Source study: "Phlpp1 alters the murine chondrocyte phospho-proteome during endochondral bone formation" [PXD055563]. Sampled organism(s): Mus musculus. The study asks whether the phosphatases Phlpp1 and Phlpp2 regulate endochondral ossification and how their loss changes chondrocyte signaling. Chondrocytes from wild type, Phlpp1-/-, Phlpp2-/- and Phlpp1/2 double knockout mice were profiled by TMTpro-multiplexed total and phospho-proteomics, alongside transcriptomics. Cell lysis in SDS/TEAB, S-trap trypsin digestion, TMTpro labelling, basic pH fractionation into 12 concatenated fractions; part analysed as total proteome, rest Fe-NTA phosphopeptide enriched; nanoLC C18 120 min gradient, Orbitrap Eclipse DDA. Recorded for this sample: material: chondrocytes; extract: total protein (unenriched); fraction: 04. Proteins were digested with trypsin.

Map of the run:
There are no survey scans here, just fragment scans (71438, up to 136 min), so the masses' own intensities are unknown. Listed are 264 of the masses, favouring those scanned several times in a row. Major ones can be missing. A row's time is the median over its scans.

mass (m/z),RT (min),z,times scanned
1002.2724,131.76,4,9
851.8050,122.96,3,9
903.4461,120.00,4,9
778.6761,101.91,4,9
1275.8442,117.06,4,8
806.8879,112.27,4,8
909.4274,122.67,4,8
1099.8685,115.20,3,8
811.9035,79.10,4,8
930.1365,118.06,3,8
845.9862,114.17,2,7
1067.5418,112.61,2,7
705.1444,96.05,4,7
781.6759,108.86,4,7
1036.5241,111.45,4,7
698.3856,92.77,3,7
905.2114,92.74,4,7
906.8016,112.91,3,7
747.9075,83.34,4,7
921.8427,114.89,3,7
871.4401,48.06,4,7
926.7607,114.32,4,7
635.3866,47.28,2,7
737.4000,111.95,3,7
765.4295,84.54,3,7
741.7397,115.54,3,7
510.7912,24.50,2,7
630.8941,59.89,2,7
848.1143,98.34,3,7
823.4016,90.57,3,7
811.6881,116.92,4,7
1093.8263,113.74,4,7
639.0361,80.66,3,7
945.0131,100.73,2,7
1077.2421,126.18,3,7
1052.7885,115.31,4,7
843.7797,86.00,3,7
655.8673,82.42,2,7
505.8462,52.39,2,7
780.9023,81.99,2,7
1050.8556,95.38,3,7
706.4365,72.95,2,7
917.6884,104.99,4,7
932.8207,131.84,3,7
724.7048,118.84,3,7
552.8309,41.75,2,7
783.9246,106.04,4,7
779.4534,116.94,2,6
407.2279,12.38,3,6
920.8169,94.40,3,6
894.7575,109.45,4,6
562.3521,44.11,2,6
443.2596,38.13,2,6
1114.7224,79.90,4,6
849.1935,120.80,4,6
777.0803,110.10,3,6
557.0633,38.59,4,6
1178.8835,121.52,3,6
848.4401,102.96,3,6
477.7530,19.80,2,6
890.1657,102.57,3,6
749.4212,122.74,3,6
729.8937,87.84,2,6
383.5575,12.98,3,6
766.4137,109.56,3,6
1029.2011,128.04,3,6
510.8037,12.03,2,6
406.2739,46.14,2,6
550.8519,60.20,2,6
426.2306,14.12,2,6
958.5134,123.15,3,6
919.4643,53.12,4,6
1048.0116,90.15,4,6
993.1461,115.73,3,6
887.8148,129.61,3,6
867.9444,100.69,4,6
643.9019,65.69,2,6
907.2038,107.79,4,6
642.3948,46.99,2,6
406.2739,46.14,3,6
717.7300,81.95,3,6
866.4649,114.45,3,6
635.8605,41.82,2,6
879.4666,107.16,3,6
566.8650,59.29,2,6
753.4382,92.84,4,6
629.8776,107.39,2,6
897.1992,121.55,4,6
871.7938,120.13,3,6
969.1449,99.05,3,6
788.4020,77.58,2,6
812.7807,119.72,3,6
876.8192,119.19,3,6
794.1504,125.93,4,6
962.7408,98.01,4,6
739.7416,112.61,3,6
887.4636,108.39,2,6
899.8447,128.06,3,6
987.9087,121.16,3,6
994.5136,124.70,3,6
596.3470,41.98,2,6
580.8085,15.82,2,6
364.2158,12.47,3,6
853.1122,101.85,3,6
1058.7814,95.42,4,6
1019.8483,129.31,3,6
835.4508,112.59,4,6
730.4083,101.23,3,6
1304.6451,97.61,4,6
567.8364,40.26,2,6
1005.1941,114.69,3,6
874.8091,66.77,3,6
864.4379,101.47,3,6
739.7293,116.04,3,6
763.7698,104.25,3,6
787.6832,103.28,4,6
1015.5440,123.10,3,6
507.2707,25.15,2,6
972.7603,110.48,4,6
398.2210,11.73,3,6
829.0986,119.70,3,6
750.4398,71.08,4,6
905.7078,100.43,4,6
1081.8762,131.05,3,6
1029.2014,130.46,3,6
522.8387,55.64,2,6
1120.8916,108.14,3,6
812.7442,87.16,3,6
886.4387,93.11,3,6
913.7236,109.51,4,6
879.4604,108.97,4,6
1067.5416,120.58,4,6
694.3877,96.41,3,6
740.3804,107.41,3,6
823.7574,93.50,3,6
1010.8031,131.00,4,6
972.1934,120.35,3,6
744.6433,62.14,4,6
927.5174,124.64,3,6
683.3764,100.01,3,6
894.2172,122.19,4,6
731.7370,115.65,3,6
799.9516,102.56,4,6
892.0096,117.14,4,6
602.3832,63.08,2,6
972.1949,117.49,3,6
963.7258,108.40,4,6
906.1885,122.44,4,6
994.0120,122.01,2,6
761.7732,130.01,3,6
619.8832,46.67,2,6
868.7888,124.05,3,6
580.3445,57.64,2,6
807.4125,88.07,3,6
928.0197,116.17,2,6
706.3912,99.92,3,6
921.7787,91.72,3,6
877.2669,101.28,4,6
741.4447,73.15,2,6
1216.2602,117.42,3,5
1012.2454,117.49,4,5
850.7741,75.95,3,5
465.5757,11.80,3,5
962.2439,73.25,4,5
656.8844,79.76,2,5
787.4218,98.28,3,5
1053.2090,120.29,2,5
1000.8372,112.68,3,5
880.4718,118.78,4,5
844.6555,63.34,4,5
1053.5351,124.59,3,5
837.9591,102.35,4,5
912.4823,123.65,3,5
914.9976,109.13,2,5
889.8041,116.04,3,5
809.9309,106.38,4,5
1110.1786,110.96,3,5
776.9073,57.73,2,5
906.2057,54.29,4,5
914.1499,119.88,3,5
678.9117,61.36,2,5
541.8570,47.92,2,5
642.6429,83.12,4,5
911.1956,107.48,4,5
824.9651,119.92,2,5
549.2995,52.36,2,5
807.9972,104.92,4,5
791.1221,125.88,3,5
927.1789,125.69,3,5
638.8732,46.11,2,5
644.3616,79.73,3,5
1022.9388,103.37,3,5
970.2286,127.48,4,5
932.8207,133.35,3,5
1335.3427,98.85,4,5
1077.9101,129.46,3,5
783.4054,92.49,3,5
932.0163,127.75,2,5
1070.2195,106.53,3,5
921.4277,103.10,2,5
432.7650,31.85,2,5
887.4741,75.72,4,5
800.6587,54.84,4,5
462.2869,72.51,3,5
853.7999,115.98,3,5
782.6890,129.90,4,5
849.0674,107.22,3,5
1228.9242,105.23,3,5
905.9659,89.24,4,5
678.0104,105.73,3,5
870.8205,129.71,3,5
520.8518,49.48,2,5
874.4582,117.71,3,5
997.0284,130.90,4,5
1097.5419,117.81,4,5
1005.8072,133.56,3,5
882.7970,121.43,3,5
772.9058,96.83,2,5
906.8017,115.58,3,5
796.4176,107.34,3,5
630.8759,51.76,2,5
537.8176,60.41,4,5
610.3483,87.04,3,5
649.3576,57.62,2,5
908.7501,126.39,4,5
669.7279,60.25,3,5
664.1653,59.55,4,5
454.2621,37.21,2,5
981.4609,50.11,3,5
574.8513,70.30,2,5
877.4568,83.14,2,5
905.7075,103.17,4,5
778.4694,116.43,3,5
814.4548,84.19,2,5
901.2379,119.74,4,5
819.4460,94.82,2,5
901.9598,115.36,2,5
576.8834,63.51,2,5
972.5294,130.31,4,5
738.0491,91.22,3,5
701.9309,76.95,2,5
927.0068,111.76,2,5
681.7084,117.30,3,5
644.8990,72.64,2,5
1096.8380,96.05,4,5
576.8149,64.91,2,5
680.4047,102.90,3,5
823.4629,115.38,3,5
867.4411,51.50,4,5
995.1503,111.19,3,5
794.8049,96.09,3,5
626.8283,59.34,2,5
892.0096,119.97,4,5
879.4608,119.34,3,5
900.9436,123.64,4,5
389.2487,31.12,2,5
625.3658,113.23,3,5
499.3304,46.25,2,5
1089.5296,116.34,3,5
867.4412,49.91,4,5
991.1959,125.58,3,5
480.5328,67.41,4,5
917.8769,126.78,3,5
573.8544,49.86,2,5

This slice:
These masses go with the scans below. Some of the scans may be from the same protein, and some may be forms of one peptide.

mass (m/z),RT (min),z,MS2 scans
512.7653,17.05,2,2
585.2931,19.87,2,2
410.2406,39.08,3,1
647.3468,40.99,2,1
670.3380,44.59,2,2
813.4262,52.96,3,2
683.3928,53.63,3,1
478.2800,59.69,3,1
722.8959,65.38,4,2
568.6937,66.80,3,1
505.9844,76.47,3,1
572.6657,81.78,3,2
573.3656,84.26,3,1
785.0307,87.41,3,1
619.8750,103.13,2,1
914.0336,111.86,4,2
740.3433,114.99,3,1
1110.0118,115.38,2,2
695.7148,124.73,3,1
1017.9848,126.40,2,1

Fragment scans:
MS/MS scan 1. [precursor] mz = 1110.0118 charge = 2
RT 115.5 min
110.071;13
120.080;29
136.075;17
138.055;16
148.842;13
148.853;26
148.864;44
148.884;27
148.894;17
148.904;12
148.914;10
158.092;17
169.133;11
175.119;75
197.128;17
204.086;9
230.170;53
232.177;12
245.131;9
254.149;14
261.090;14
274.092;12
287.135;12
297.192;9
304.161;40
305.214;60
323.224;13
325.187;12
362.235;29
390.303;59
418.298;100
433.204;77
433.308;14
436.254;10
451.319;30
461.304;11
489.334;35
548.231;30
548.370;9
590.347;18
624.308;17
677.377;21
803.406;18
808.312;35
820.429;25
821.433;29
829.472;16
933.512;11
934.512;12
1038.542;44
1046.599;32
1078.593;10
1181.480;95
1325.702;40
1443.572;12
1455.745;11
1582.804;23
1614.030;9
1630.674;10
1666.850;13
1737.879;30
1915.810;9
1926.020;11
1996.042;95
Peptide call: (+304.21)-GVESVFDIMEMEDEER
Posterior probability: 99%
Peaks accounted for:
120.080  imm(F)
158.092  y1-NH3
175.119  y1
287.135  y2-NH3
304.161  y2
305.214  cleaved tag
362.235  b1
433.204  y3
433.308  a2
461.304  b2
548.231  y4
590.347  b3
677.377  b4
808.312  y6
1038.542  b7
1181.480  y9
1443.572  y11

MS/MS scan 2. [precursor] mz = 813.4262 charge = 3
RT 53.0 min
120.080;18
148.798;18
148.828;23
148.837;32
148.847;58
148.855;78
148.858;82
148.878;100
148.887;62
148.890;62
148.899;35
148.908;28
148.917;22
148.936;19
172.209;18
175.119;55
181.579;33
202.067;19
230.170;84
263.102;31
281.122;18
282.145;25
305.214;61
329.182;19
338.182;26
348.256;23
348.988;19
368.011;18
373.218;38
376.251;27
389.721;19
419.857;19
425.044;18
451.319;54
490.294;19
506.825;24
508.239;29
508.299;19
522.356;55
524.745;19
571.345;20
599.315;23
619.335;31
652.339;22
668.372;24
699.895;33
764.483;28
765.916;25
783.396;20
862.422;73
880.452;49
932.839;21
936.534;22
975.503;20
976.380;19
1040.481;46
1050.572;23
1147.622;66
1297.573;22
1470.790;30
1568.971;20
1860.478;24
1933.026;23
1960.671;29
Peptide call: (+304.21)-K(+304.21)FQEQEC(+57.02)PPSPEPTR
Posterior probability: 99%
Peaks accounted for:
120.080  imm(F)
175.119  y1
305.214  cleaved tag
373.218  y3
506.825  b3²⁺
571.345  b4²⁺
599.315  y5
699.895  b6²⁺
783.396  y7
880.452  y8
1040.481  y9
1297.573  y11

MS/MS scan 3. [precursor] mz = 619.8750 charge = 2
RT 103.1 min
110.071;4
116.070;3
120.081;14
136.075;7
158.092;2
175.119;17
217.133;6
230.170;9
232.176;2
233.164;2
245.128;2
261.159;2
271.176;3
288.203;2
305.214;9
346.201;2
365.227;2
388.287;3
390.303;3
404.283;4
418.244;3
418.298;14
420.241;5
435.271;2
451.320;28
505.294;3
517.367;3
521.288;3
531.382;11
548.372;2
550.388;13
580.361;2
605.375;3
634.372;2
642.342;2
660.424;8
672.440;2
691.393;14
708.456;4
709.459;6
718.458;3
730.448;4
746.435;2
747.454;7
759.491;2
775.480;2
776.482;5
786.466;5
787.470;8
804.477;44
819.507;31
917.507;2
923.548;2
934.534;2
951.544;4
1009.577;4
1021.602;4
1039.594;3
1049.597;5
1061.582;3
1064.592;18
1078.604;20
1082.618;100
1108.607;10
Peptide call: (+304.21)-DTLGLFLR
Posterior probability: 99%
Peaks accounted for:
120.081  imm(F)
158.092  y1-NH3
175.119  y1
271.176  y2-NH3
288.203  y2
305.214  cleaved tag
418.244  y3-NH3
420.241  b1
435.271  y3
521.288  b2
605.375  y5
634.372  b3
691.393  b4
718.458  y6
776.482  a5
786.466  b5-H2O
804.477  b5
819.507  y7
923.548  a6
951.544  b6

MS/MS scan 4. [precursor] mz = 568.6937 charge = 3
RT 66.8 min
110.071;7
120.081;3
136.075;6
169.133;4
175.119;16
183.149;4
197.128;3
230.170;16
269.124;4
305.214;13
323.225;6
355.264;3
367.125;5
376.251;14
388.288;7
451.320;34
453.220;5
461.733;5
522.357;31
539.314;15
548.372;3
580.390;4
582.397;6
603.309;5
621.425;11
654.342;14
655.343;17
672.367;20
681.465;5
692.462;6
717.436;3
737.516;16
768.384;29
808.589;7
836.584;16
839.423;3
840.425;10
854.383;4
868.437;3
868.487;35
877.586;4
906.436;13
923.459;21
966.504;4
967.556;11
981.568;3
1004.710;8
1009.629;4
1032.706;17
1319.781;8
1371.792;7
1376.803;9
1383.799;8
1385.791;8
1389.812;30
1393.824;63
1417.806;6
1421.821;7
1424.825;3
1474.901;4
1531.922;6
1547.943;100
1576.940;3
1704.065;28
Peptide call: (+304.21)-K(+304.21)VPVPIGTER
Posterior probability: 90%
Peaks accounted for:
175.119  y1
305.214  cleaved tag
655.343  y6-NH3
672.367  y6
737.516  b1
808.589  a2
836.584  b2
868.487  y8
967.556  y9
1004.710  a4
1032.706  b4
1704.065  precursor

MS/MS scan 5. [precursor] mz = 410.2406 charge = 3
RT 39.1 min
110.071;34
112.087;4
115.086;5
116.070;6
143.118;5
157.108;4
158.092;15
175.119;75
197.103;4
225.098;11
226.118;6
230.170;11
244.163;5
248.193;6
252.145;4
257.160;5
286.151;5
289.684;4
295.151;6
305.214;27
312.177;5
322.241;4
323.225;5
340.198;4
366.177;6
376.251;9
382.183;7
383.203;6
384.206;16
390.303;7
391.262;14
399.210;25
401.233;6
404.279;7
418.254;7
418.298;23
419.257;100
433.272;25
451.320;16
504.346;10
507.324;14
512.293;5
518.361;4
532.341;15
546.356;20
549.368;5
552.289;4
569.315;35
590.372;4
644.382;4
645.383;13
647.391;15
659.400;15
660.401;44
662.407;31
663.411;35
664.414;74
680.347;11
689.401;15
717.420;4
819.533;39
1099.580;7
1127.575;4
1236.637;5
Peptide call: (+304.21)-NLQGISHR
Posterior probability: 99%
Peaks accounted for:
110.071  imm(H)
112.087  imm(R-NH3)
157.108  y1-H2O
158.092  y1-NH3
175.119  y1
197.103  int SH-CO
225.098  int SH
295.151  y2-NH3
305.214  cleaved tag
312.177  y2
382.183  y3-NH3
391.262  a1
399.210  y3
419.257  b1
504.346  a2
512.293  y4
532.341  b2
552.289  y5-NH3
569.315  y5
660.401  b3
680.347  y6-NH3
717.420  b4

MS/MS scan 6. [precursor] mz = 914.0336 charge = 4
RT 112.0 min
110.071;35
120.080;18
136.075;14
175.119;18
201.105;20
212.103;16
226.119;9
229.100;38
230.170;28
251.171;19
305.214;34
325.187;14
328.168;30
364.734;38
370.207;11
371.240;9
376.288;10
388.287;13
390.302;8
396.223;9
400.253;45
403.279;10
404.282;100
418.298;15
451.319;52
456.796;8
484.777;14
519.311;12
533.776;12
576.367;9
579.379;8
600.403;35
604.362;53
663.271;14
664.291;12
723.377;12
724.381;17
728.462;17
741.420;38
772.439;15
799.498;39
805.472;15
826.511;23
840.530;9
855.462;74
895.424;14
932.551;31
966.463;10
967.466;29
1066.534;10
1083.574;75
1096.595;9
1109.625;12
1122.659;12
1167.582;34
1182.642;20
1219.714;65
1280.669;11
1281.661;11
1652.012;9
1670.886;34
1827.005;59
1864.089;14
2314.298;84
Peptide call: (+304.21)-VPVQALPMVVPPQEPDK(+304.21)PPANLAATLPVR
Posterior probability: 99%
Peaks accounted for:
175.119  y1
305.214  cleaved tag
325.187  int PVQ
328.168  int PMV
370.207  int ANLA
371.240  y3
376.288  a1
396.223  int PVQA
404.282  b1
600.403  b3
664.291  int PPQEPD
728.462  b4
772.439  y19³⁺
799.498  b5
826.511  y13²⁺
840.530  y8
932.551  y15²⁺
1109.625  y18²⁺
1122.659  y11
1219.714  y12
1652.012  y13
1864.089  y15

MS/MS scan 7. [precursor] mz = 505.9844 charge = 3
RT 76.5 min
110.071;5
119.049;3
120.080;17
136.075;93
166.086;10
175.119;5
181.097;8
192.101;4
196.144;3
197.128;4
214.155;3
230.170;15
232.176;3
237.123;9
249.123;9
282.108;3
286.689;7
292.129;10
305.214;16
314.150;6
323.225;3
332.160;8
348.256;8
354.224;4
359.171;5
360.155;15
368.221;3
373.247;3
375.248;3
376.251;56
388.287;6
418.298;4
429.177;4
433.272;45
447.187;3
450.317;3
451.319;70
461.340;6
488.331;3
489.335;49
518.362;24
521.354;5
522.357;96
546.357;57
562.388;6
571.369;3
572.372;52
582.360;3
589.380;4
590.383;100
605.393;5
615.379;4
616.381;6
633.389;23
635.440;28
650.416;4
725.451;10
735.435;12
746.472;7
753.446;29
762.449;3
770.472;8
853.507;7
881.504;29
Peptide call: (+304.21)-AITYQIAK(+304.21)
Posterior probability: 99%
Peaks accounted for:
136.075  imm(Y)
292.129  int YQ
305.214  cleaved tag
348.256  a1
376.251  b1
451.319  y1
461.340  a2
489.335  b2
522.357  y2
562.388  a3
572.372  b3-H2O
590.383  b3
635.440  y3
725.451  a4
735.435  b4-H2O
746.472  y4-NH3
753.446  b4
853.507  a5
881.504  b5

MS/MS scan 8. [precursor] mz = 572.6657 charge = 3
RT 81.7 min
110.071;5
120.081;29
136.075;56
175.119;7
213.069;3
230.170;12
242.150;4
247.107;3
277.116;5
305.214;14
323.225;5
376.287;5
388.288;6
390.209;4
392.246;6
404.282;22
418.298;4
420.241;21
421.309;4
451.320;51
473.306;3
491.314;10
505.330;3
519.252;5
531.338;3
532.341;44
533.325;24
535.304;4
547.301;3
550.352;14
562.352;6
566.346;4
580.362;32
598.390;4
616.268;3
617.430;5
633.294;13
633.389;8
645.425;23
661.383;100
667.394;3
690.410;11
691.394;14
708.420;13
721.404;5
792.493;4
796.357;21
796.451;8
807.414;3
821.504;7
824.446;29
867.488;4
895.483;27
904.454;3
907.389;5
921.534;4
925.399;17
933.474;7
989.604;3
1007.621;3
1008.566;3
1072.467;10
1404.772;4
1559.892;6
Peptide call: (+304.21)-DLQYALQEK(+304.21)
Posterior probability: 99%
Peaks accounted for:
136.075  imm(Y)
242.150  int LQ
305.214  cleaved tag
392.246  a1
420.241  b1
451.320  y1
505.330  a2
533.325  b2
562.352  y2-H2O
580.362  y2
633.389  a3
661.383  b3
690.410  y3-H2O
691.394  y3-NH3
708.420  y3
796.451  a4
807.414  b4-NH3
821.504  y4
824.446  b4
867.488  a5
895.483  b5
1008.566  b6

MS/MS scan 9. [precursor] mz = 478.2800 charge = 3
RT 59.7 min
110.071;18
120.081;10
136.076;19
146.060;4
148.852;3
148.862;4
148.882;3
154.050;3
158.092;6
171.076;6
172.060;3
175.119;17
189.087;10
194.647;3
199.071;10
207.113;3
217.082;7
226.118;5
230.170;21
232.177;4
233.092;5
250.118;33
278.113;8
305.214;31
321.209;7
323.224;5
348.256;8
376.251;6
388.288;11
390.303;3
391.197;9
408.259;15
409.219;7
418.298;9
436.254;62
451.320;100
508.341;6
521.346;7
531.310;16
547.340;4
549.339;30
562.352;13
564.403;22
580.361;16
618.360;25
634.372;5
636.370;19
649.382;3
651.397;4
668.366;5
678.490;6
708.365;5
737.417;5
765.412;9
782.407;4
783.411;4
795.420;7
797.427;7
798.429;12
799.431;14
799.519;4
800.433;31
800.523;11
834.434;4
Peptide call: no reliable match

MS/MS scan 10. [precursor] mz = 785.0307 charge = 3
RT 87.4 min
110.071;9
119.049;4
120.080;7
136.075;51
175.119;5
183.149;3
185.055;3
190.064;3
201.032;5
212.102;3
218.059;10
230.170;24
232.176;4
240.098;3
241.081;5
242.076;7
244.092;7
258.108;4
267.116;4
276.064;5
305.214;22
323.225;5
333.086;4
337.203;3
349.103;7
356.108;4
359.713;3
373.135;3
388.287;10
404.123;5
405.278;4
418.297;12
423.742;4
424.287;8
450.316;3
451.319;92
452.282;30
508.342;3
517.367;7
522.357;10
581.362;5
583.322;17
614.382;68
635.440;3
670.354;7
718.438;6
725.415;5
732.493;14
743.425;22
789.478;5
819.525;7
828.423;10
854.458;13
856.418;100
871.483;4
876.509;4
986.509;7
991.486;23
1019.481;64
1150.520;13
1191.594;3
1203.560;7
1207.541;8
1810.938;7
Peptide call: (+304.21)-FMSDAYMGC(+57.02)DQEYK(+304.21)
Posterior probability: 99%
Peaks accounted for:
120.080  imm(F)
136.075  imm(Y)
190.064  int GC(+57.02)-CO
218.059  int GC(+57.02)
240.098  int QE-H2O
244.092  int DQ
258.108  int QE
276.064  int C(+57.02)D
305.214  cleaved tag
333.086  int GC(+57.02)D
373.135  int DQE
404.123  int C(+57.02)DQ
424.287  a1
451.319  y1
452.282  b1
583.322  b2
614.382  y2
670.354  b3
725.415  y3-H2O
743.425  y3
828.423  a5
854.458  y4-NH3
856.418  b5
871.483  y4
986.509  y5
991.486  a6
1019.481  b6
1150.520  b7
1203.560  y7
1207.541  b8

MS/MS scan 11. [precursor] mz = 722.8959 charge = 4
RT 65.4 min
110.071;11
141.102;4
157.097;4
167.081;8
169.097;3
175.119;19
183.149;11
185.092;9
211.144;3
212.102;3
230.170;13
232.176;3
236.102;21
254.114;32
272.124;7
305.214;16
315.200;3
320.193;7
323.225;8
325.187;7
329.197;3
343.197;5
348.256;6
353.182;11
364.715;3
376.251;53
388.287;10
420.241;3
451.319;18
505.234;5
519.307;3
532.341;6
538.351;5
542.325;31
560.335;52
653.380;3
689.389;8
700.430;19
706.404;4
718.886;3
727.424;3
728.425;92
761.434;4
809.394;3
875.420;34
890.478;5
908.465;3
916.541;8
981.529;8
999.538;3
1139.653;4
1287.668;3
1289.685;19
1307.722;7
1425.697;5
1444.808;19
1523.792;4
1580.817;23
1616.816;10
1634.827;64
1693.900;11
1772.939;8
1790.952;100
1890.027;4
Peptide call: (+304.21)-APSPAPSSVPLGSEK(+304.21)PSSVSQDR
Posterior probability: 99%
Peaks accounted for:
141.102  int PA-CO
157.097  int PS-CO
167.081  int PS-H2O
169.097  int PA
175.119  y1
183.149  int PL-CO
185.092  int PS
211.144  int PL
254.114  int PSS-H2O
272.124  int PSS
305.214  cleaved tag
348.256  a1
353.182  int PSPA
376.251  b1
505.234  y4
532.341  a3
542.325  b3-H2O
560.335  b3
700.430  a5
706.404  int GSEK(+304.21)
718.886  y10²⁺
728.425  b5
875.420  y8
916.541  int PLGSEK(+304.21)
981.529  b8-H2O
999.538  b8
1307.722  y9
1523.792  y11
1580.817  y12
1693.900  y13
1772.939  y14-H2O
1790.952  y14
1890.027  y15

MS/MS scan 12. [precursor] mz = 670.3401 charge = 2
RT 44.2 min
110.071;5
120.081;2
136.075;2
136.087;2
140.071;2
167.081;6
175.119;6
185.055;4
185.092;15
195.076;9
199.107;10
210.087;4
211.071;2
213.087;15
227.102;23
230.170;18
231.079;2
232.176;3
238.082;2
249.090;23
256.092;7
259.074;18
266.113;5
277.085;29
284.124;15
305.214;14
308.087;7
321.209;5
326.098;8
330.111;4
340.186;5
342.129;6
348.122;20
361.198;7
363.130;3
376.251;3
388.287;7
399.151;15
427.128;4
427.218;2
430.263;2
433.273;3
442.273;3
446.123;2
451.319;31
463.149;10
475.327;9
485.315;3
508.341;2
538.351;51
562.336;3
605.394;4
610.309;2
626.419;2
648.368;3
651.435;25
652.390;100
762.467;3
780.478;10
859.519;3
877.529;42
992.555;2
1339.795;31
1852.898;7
Peptide call: M(+15.99)EADPELSK(+304.21)
Posterior probability: 99%
Peaks accounted for:
213.087  b2-CH4SO
249.090  a2
259.074  b2-H2O
277.085  b2
284.124  b3-CH4SO
305.214  cleaved tag
330.111  b3-H2O
340.186  int PEL
342.129  int DPE
348.122  b3
399.151  b4-CH4SO
427.218  int PELS
430.263  y5-H2O²⁺
451.319  y1
463.149  b4
538.351  y2
651.435  y3
762.467  y4-H2O
780.478  y4
859.519  y5-H2O
877.529  y5
992.555  y6

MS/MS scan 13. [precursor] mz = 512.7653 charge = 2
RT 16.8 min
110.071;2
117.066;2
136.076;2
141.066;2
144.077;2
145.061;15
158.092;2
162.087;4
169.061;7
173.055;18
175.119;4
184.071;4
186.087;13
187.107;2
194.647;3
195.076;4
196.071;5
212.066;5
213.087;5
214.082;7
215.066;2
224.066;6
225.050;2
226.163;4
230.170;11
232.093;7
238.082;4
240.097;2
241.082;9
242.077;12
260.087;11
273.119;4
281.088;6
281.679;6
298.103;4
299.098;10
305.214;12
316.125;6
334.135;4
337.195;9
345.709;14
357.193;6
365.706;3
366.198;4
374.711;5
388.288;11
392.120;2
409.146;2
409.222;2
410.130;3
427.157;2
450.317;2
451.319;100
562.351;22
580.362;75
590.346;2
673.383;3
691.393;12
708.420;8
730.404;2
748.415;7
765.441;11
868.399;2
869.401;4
Peptide call: DGSGQEK(+304.21)
Posterior probability: 98%
Peaks accounted for:
145.061  a2
158.092  int GQ-CO
173.055  b2
186.087  int GQ
232.093  a3
242.077  b3-H2O
260.087  b3
273.119  int SGQ
299.098  b4-H2O
305.214  cleaved tag
374.711  y4-NH3²⁺
427.157  b5-H2O
451.319  y1
562.351  y2-H2O
580.362  y2
691.393  y3-NH3
708.420  y3
748.415  y4-NH3
765.441  y4

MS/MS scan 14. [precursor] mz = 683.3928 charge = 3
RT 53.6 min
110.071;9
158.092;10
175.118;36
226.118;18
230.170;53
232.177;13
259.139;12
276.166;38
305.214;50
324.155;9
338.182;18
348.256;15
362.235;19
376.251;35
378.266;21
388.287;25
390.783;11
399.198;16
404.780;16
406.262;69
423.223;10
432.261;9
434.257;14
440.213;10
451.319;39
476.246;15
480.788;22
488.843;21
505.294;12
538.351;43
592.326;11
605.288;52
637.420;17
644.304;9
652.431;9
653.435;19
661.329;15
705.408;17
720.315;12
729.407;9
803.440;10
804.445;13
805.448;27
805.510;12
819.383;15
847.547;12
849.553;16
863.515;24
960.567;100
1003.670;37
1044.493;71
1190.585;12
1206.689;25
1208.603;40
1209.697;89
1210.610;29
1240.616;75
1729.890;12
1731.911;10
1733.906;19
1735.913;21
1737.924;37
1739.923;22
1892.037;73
Peptide call: (+304.21)-AK(+304.21)PVPQVDEAETR
Posterior probability: 99%
Peaks accounted for:
158.092  y1-NH3
175.118  y1
259.139  y2-NH3
276.166  y2
305.214  cleaved tag
348.256  a1
376.251  b1
404.780  b2²⁺
440.213  int PQVD
476.246  y4
605.288  y5
720.315  y6
819.383  y7
1044.493  y9
1240.616  y11

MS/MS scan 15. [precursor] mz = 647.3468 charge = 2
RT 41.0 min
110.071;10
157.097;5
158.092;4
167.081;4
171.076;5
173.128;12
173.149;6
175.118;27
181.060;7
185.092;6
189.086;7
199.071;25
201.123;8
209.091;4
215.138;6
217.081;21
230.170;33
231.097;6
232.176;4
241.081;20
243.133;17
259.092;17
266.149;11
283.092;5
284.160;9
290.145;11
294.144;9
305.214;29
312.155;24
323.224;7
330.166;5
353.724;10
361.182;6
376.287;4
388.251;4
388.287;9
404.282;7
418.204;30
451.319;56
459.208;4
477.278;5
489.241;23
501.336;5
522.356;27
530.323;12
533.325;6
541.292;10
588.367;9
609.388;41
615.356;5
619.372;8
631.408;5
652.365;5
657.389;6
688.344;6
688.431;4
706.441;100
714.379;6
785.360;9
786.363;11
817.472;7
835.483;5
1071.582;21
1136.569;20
Peptide call: ESIEEPSAK(+304.21)
Posterior probability: 99%
Peaks accounted for:
189.086  a2
199.071  b2-H2O
217.081  b2
305.214  cleaved tag
312.155  b3-H2O
330.166  b3
353.724  y4²⁺
451.319  y1
459.208  b4
522.356  y2
609.388  y3
688.431  y4-H2O
706.441  y4
817.472  y5-H2O
835.483  y5

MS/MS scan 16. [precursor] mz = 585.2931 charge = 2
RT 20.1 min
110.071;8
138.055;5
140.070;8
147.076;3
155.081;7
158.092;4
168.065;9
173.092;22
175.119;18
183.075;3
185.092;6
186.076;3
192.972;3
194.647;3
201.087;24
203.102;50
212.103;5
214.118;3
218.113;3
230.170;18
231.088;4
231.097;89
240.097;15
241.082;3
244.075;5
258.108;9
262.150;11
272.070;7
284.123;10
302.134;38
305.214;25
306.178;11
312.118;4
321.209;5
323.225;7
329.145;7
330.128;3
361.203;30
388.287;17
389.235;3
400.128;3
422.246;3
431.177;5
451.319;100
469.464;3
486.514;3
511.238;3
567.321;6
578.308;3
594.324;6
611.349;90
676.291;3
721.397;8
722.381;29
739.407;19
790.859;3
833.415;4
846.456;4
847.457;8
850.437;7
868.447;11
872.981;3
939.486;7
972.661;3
Peptide call: TEAEQC(+57.02)K(+304.21)
Posterior probability: 98%
Peaks accounted for:
173.092  int EA-CO
183.075  int EA-H2O
201.087  int EA
203.102  a2
231.097  b2
240.097  int EQ-H2O
258.108  int EQ
284.123  b3-H2O
302.134  b3
305.214  cleaved tag
312.118  int EAE-H2O
329.145  int AEQ
330.128  int EAE
431.177  b4
451.319  y1
594.324  y2-NH3
611.349  y2
721.397  y3-H2O
722.381  y3-NH3
739.407  y3
850.437  y4-H2O
868.447  y4
939.486  y5

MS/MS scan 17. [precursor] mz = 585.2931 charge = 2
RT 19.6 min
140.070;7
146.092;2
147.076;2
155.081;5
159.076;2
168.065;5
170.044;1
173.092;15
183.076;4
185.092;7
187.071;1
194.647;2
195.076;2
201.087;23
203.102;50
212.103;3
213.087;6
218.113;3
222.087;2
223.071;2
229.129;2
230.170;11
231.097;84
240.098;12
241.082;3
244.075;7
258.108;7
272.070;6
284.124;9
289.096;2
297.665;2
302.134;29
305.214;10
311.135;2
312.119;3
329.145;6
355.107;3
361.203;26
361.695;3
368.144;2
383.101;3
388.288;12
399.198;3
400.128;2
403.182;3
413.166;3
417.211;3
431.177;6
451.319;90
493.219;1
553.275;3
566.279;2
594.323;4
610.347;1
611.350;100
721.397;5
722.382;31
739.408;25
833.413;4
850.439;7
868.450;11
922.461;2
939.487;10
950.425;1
Same precursor as scan 16 and at about the same time. Recurring here: that scan's b2, b3, b4, y1, y2, y3, y4 and y5.
Peptide call: TEAEQC(+57.02)K(+304.21)
Posterior probability: 98%
Peaks accounted for:
173.092  int EA-CO
183.076  int EA-H2O
201.087  int EA
203.102  a2
213.087  b2-H2O
231.097  b2
240.098  int EQ-H2O
258.108  int EQ
284.124  b3-H2O
289.096  int QC(+57.02)
302.134  b3
305.214  cleaved tag
311.135  int AEQ-H2O
329.145  int AEQ
403.182  a4
413.166  b4-H2O
431.177  b4
451.319  y1
594.323  y2-NH3
611.350  y2
721.397  y3-H2O
722.382  y3-NH3
739.408  y3
850.439  y4-H2O
868.450  y4
922.461  y5-NH3
939.487  y5

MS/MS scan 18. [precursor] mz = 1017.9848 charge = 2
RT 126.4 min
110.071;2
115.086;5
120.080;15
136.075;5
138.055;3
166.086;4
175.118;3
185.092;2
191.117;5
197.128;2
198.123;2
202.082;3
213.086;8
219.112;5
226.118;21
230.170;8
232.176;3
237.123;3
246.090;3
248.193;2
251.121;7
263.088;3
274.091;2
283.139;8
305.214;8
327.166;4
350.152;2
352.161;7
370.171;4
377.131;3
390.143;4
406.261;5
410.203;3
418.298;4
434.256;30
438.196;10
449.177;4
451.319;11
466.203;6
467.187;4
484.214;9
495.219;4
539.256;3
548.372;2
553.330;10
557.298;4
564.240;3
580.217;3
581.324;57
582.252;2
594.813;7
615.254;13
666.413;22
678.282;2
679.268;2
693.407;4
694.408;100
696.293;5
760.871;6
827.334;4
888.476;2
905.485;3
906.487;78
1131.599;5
Peptide call: (+304.21)-EFIPDPQGSNMMFAF
Posterior probability: 99%
Peaks accounted for:
120.080  imm(F)
166.086  y1
185.092  int PD-CO
198.123  int PQ-CO
202.082  int SN
213.086  int PD
219.112  y2-H2O
226.118  int PQ
237.123  y2
246.090  int NM
263.088  int MM
283.139  int PQG
305.214  cleaved tag
350.152  int MFA
370.171  int PQGS
377.131  int NMM
390.143  int GSNM
406.261  a1
434.256  b1
438.196  int PDPQ
484.214  int PQGSN
495.219  int PDPQG
553.330  a2
581.324  b2
582.252  int PDPQGS
615.254  int PQGSNM
666.413  a3
694.408  b3
888.476  b5-H2O
906.487  b5
1131.599  b7

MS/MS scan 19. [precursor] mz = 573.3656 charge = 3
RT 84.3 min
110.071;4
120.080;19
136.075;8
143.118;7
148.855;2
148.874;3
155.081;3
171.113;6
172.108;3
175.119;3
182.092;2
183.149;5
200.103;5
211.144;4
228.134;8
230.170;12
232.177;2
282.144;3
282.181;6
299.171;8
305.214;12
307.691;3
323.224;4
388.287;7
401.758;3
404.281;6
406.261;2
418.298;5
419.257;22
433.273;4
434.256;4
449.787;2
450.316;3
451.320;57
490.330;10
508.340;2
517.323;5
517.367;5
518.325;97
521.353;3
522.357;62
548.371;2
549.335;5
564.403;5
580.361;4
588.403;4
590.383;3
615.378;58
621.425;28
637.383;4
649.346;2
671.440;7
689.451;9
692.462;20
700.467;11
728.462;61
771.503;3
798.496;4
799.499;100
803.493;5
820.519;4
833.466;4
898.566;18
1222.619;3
Peptide call: (+304.21)-NVPIAVQAVAK(+304.21)
Posterior probability: 99%
Peaks accounted for:
143.118  int AV-CO
171.113  int AV
172.108  int QA-CO
183.149  int PI-CO
200.103  int QA
211.144  int PI
228.134  int VQ
282.181  int PIA
299.171  int AVQ
305.214  cleaved tag
419.257  b1
451.320  y1
490.330  a2
518.325  b2
522.357  y2
615.378  b3
621.425  y3
692.462  y4
700.467  a4
728.462  b4
771.503  a5
799.499  b5
803.493  y5-NH3
820.519  y5
898.566  b6

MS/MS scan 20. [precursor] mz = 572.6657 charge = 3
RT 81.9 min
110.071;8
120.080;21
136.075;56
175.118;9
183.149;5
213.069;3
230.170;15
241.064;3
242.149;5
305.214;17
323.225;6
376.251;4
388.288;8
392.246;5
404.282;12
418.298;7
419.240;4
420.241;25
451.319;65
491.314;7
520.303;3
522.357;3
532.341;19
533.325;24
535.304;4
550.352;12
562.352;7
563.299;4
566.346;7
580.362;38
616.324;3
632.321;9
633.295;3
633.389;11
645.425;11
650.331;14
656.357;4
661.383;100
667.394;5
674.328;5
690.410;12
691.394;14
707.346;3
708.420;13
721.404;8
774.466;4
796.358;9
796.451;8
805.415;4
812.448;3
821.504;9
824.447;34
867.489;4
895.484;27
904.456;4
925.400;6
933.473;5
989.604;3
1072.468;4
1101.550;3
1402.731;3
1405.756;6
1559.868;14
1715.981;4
The same precursor as scan 8 and at about the same time. Shared peaks include that scan's b2, b3, b4, b5, y1, y2, y3 and y4.
Peptide call: (+304.21)-DLQYALQEK(+304.21)
Posterior probability: 99%
Peaks accounted for:
136.075  imm(Y)
242.149  int LQ
305.214  cleaved tag
392.246  a1
420.241  b1
451.319  y1
533.325  b2
562.352  y2-H2O
580.362  y2
633.389  a3
661.383  b3
690.410  y3-H2O
691.394  y3-NH3
708.420  y3
796.451  a4
821.504  y4
824.447  b4
867.489  a5
895.484  b5
1715.981  precursor

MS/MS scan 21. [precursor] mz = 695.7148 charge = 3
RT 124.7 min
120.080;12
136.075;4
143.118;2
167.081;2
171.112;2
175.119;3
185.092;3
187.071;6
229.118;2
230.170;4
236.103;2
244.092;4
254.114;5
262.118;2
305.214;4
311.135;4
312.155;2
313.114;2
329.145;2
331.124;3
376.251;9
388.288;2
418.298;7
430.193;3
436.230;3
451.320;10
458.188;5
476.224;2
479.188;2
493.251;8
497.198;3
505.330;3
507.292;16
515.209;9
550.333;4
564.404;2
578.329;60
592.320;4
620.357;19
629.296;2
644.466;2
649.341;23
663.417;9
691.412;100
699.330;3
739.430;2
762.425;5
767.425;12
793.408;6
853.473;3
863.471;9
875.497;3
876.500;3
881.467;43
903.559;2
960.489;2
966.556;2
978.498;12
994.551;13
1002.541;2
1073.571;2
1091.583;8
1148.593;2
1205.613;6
Peptide call: (+304.21)-LSDFNIIDTLGVGGFGR
Posterior probability: 99%
Peaks accounted for:
120.080  imm(F)
175.119  y1
262.118  int GGF
305.214  cleaved tag
418.298  b1
436.230  y4
476.224  y5-NH3
493.251  y5
505.330  b2
592.320  y6
620.357  b3
649.341  y7
739.430  a4
762.425  y8
767.425  b4
853.473  a5
863.471  y9
881.467  b5
960.489  y10-H2O
966.556  a6
978.498  y10
994.551  b6
1073.571  y11-H2O
1091.583  y11

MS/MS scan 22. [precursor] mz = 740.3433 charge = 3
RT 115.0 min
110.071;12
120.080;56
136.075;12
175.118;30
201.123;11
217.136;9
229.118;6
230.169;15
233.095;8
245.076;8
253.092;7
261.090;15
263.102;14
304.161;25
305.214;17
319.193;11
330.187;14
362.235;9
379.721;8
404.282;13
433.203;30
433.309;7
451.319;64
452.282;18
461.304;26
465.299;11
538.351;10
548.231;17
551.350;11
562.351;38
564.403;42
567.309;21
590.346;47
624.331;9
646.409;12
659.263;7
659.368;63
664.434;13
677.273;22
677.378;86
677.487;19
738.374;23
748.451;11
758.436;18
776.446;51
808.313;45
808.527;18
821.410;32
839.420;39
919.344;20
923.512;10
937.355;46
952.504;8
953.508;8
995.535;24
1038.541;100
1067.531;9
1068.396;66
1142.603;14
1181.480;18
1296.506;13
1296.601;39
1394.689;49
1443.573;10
The same neutral mass as scan 1, in a different charge state. Recurring here: that scan's b7, y1, y2, y3, y4, y6, y9 and y11.
Peptide call: (+304.21)-GVESVFDIMEMEDEER
Posterior probability: 99%
Peaks accounted for:
120.080  imm(F)
175.118  y1
201.123  int VE-CO
229.118  int VE
233.095  int ME-CO
245.076  int ED
261.090  int ME
263.102  int FD
304.161  y2
305.214  cleaved tag
362.235  b1
433.203  y3
433.309  a2
461.304  b2
548.231  y4
562.351  a3
590.346  b3
659.263  y5-H2O
659.368  b4-H2O
677.273  y5
677.378  b4
748.451  a5
758.436  b5-H2O
776.446  b5
808.313  y6
919.344  y7-H2O
923.512  b6
937.355  y7
1038.541  b7
1068.396  y8
1181.480  y9
1296.506  y10
1443.573  y11

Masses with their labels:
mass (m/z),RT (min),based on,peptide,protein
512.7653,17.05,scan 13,DGSGQEK(+304.21),Rras2
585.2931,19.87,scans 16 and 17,TEAEQC(+57.02)K(+304.21),Snrnp200
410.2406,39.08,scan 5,(+304.21)-NLQGISHR,Snrnp200
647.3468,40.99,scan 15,ESIEEPSAK(+304.21),Snrnp200
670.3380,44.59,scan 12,M(+15.99)EADPELSK(+304.21),Snrnp200
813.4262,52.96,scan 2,(+304.21)-K(+304.21)FQEQEC(+57.02)PPSPEPTR,Rras2
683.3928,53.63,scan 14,(+304.21)-AK(+304.21)PVPQVDEAETR,Utp3
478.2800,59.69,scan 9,no label,-
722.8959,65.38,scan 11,(+304.21)-APSPAPSSVPLGSEK(+304.21)PSSVSQDR,Ankrd17
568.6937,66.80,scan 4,(+304.21)-K(+304.21)VPVPIGTER,Ankrd17
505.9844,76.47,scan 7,(+304.21)-AITYQIAK(+304.21),Utp3
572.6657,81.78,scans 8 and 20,(+304.21)-DLQYALQEK(+304.21),Prkg1
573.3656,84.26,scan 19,(+304.21)-NVPIAVQAVAK(+304.21),Ptgs2
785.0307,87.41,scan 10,(+304.21)-FMSDAYMGC(+57.02)DQEYK(+304.21),Snrnp200
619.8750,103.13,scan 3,(+304.21)-DTLGLFLR,Snrnp200
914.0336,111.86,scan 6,(+304.21)-VPVQALPMVVPPQEPDK(+304.21)PPANLAATLPVR,Ankrd17
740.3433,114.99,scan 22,(+304.21)-GVESVFDIMEMEDEER,Snrnp200
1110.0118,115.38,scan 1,(+304.21)-GVESVFDIMEMEDEER,Snrnp200
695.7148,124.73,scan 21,(+304.21)-LSDFNIIDTLGVGGFGR,Prkg1 (or a close relative)
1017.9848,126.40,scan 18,(+304.21)-EFIPDPQGSNMMFAF,Ptgs2

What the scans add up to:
- Scans 1, 3, 5, 10, 12, 15, 16, 17 and 22: 7 peptides of U5 small nuclear ribonucleoprotein 200 kDa helicase (Snrnp200, Q6P4T2). These scans cover residues 350-358, 746-753, 764-770, 1050-1058, 1772-1779, 1978-1993 and 2108-2121 of its 2136 residues.
- Scans 2 and 13: 2 peptides of Ras-related protein R-Ras2 (Rras2, P62071). These scans cover residues 8-14 and 177-191 of its 204 residues.
- Scans 4, 6 and 11: 3 peptides of Ankyrin repeat domain-containing protein 17 (Ankrd17, Q99NH0). These scans cover residues 743-771 and 2399-2431 of its 2603 residues.
- Scans 7 and 14: 2 peptides of Something about silencing protein 10 (Utp3, Q9JI13). These scans cover residues 186-198 and 400-407 of its 469 residues.
- Scans 8, 20 and 21: 2 peptides of Isoform Beta of cGMP-dependent protein kinase 1 (Prkg1, P0C605-2). These scans cover residues 6-14 and 372-388 of its 686 residues. 1 of the peptides could also come from a close relative.
- Scans 18 and 19: 2 peptides of Prostaglandin G/H synthase 2 (Ptgs2, Q05769). These scans cover residues 172-186 and 425-435 of its 604 residues.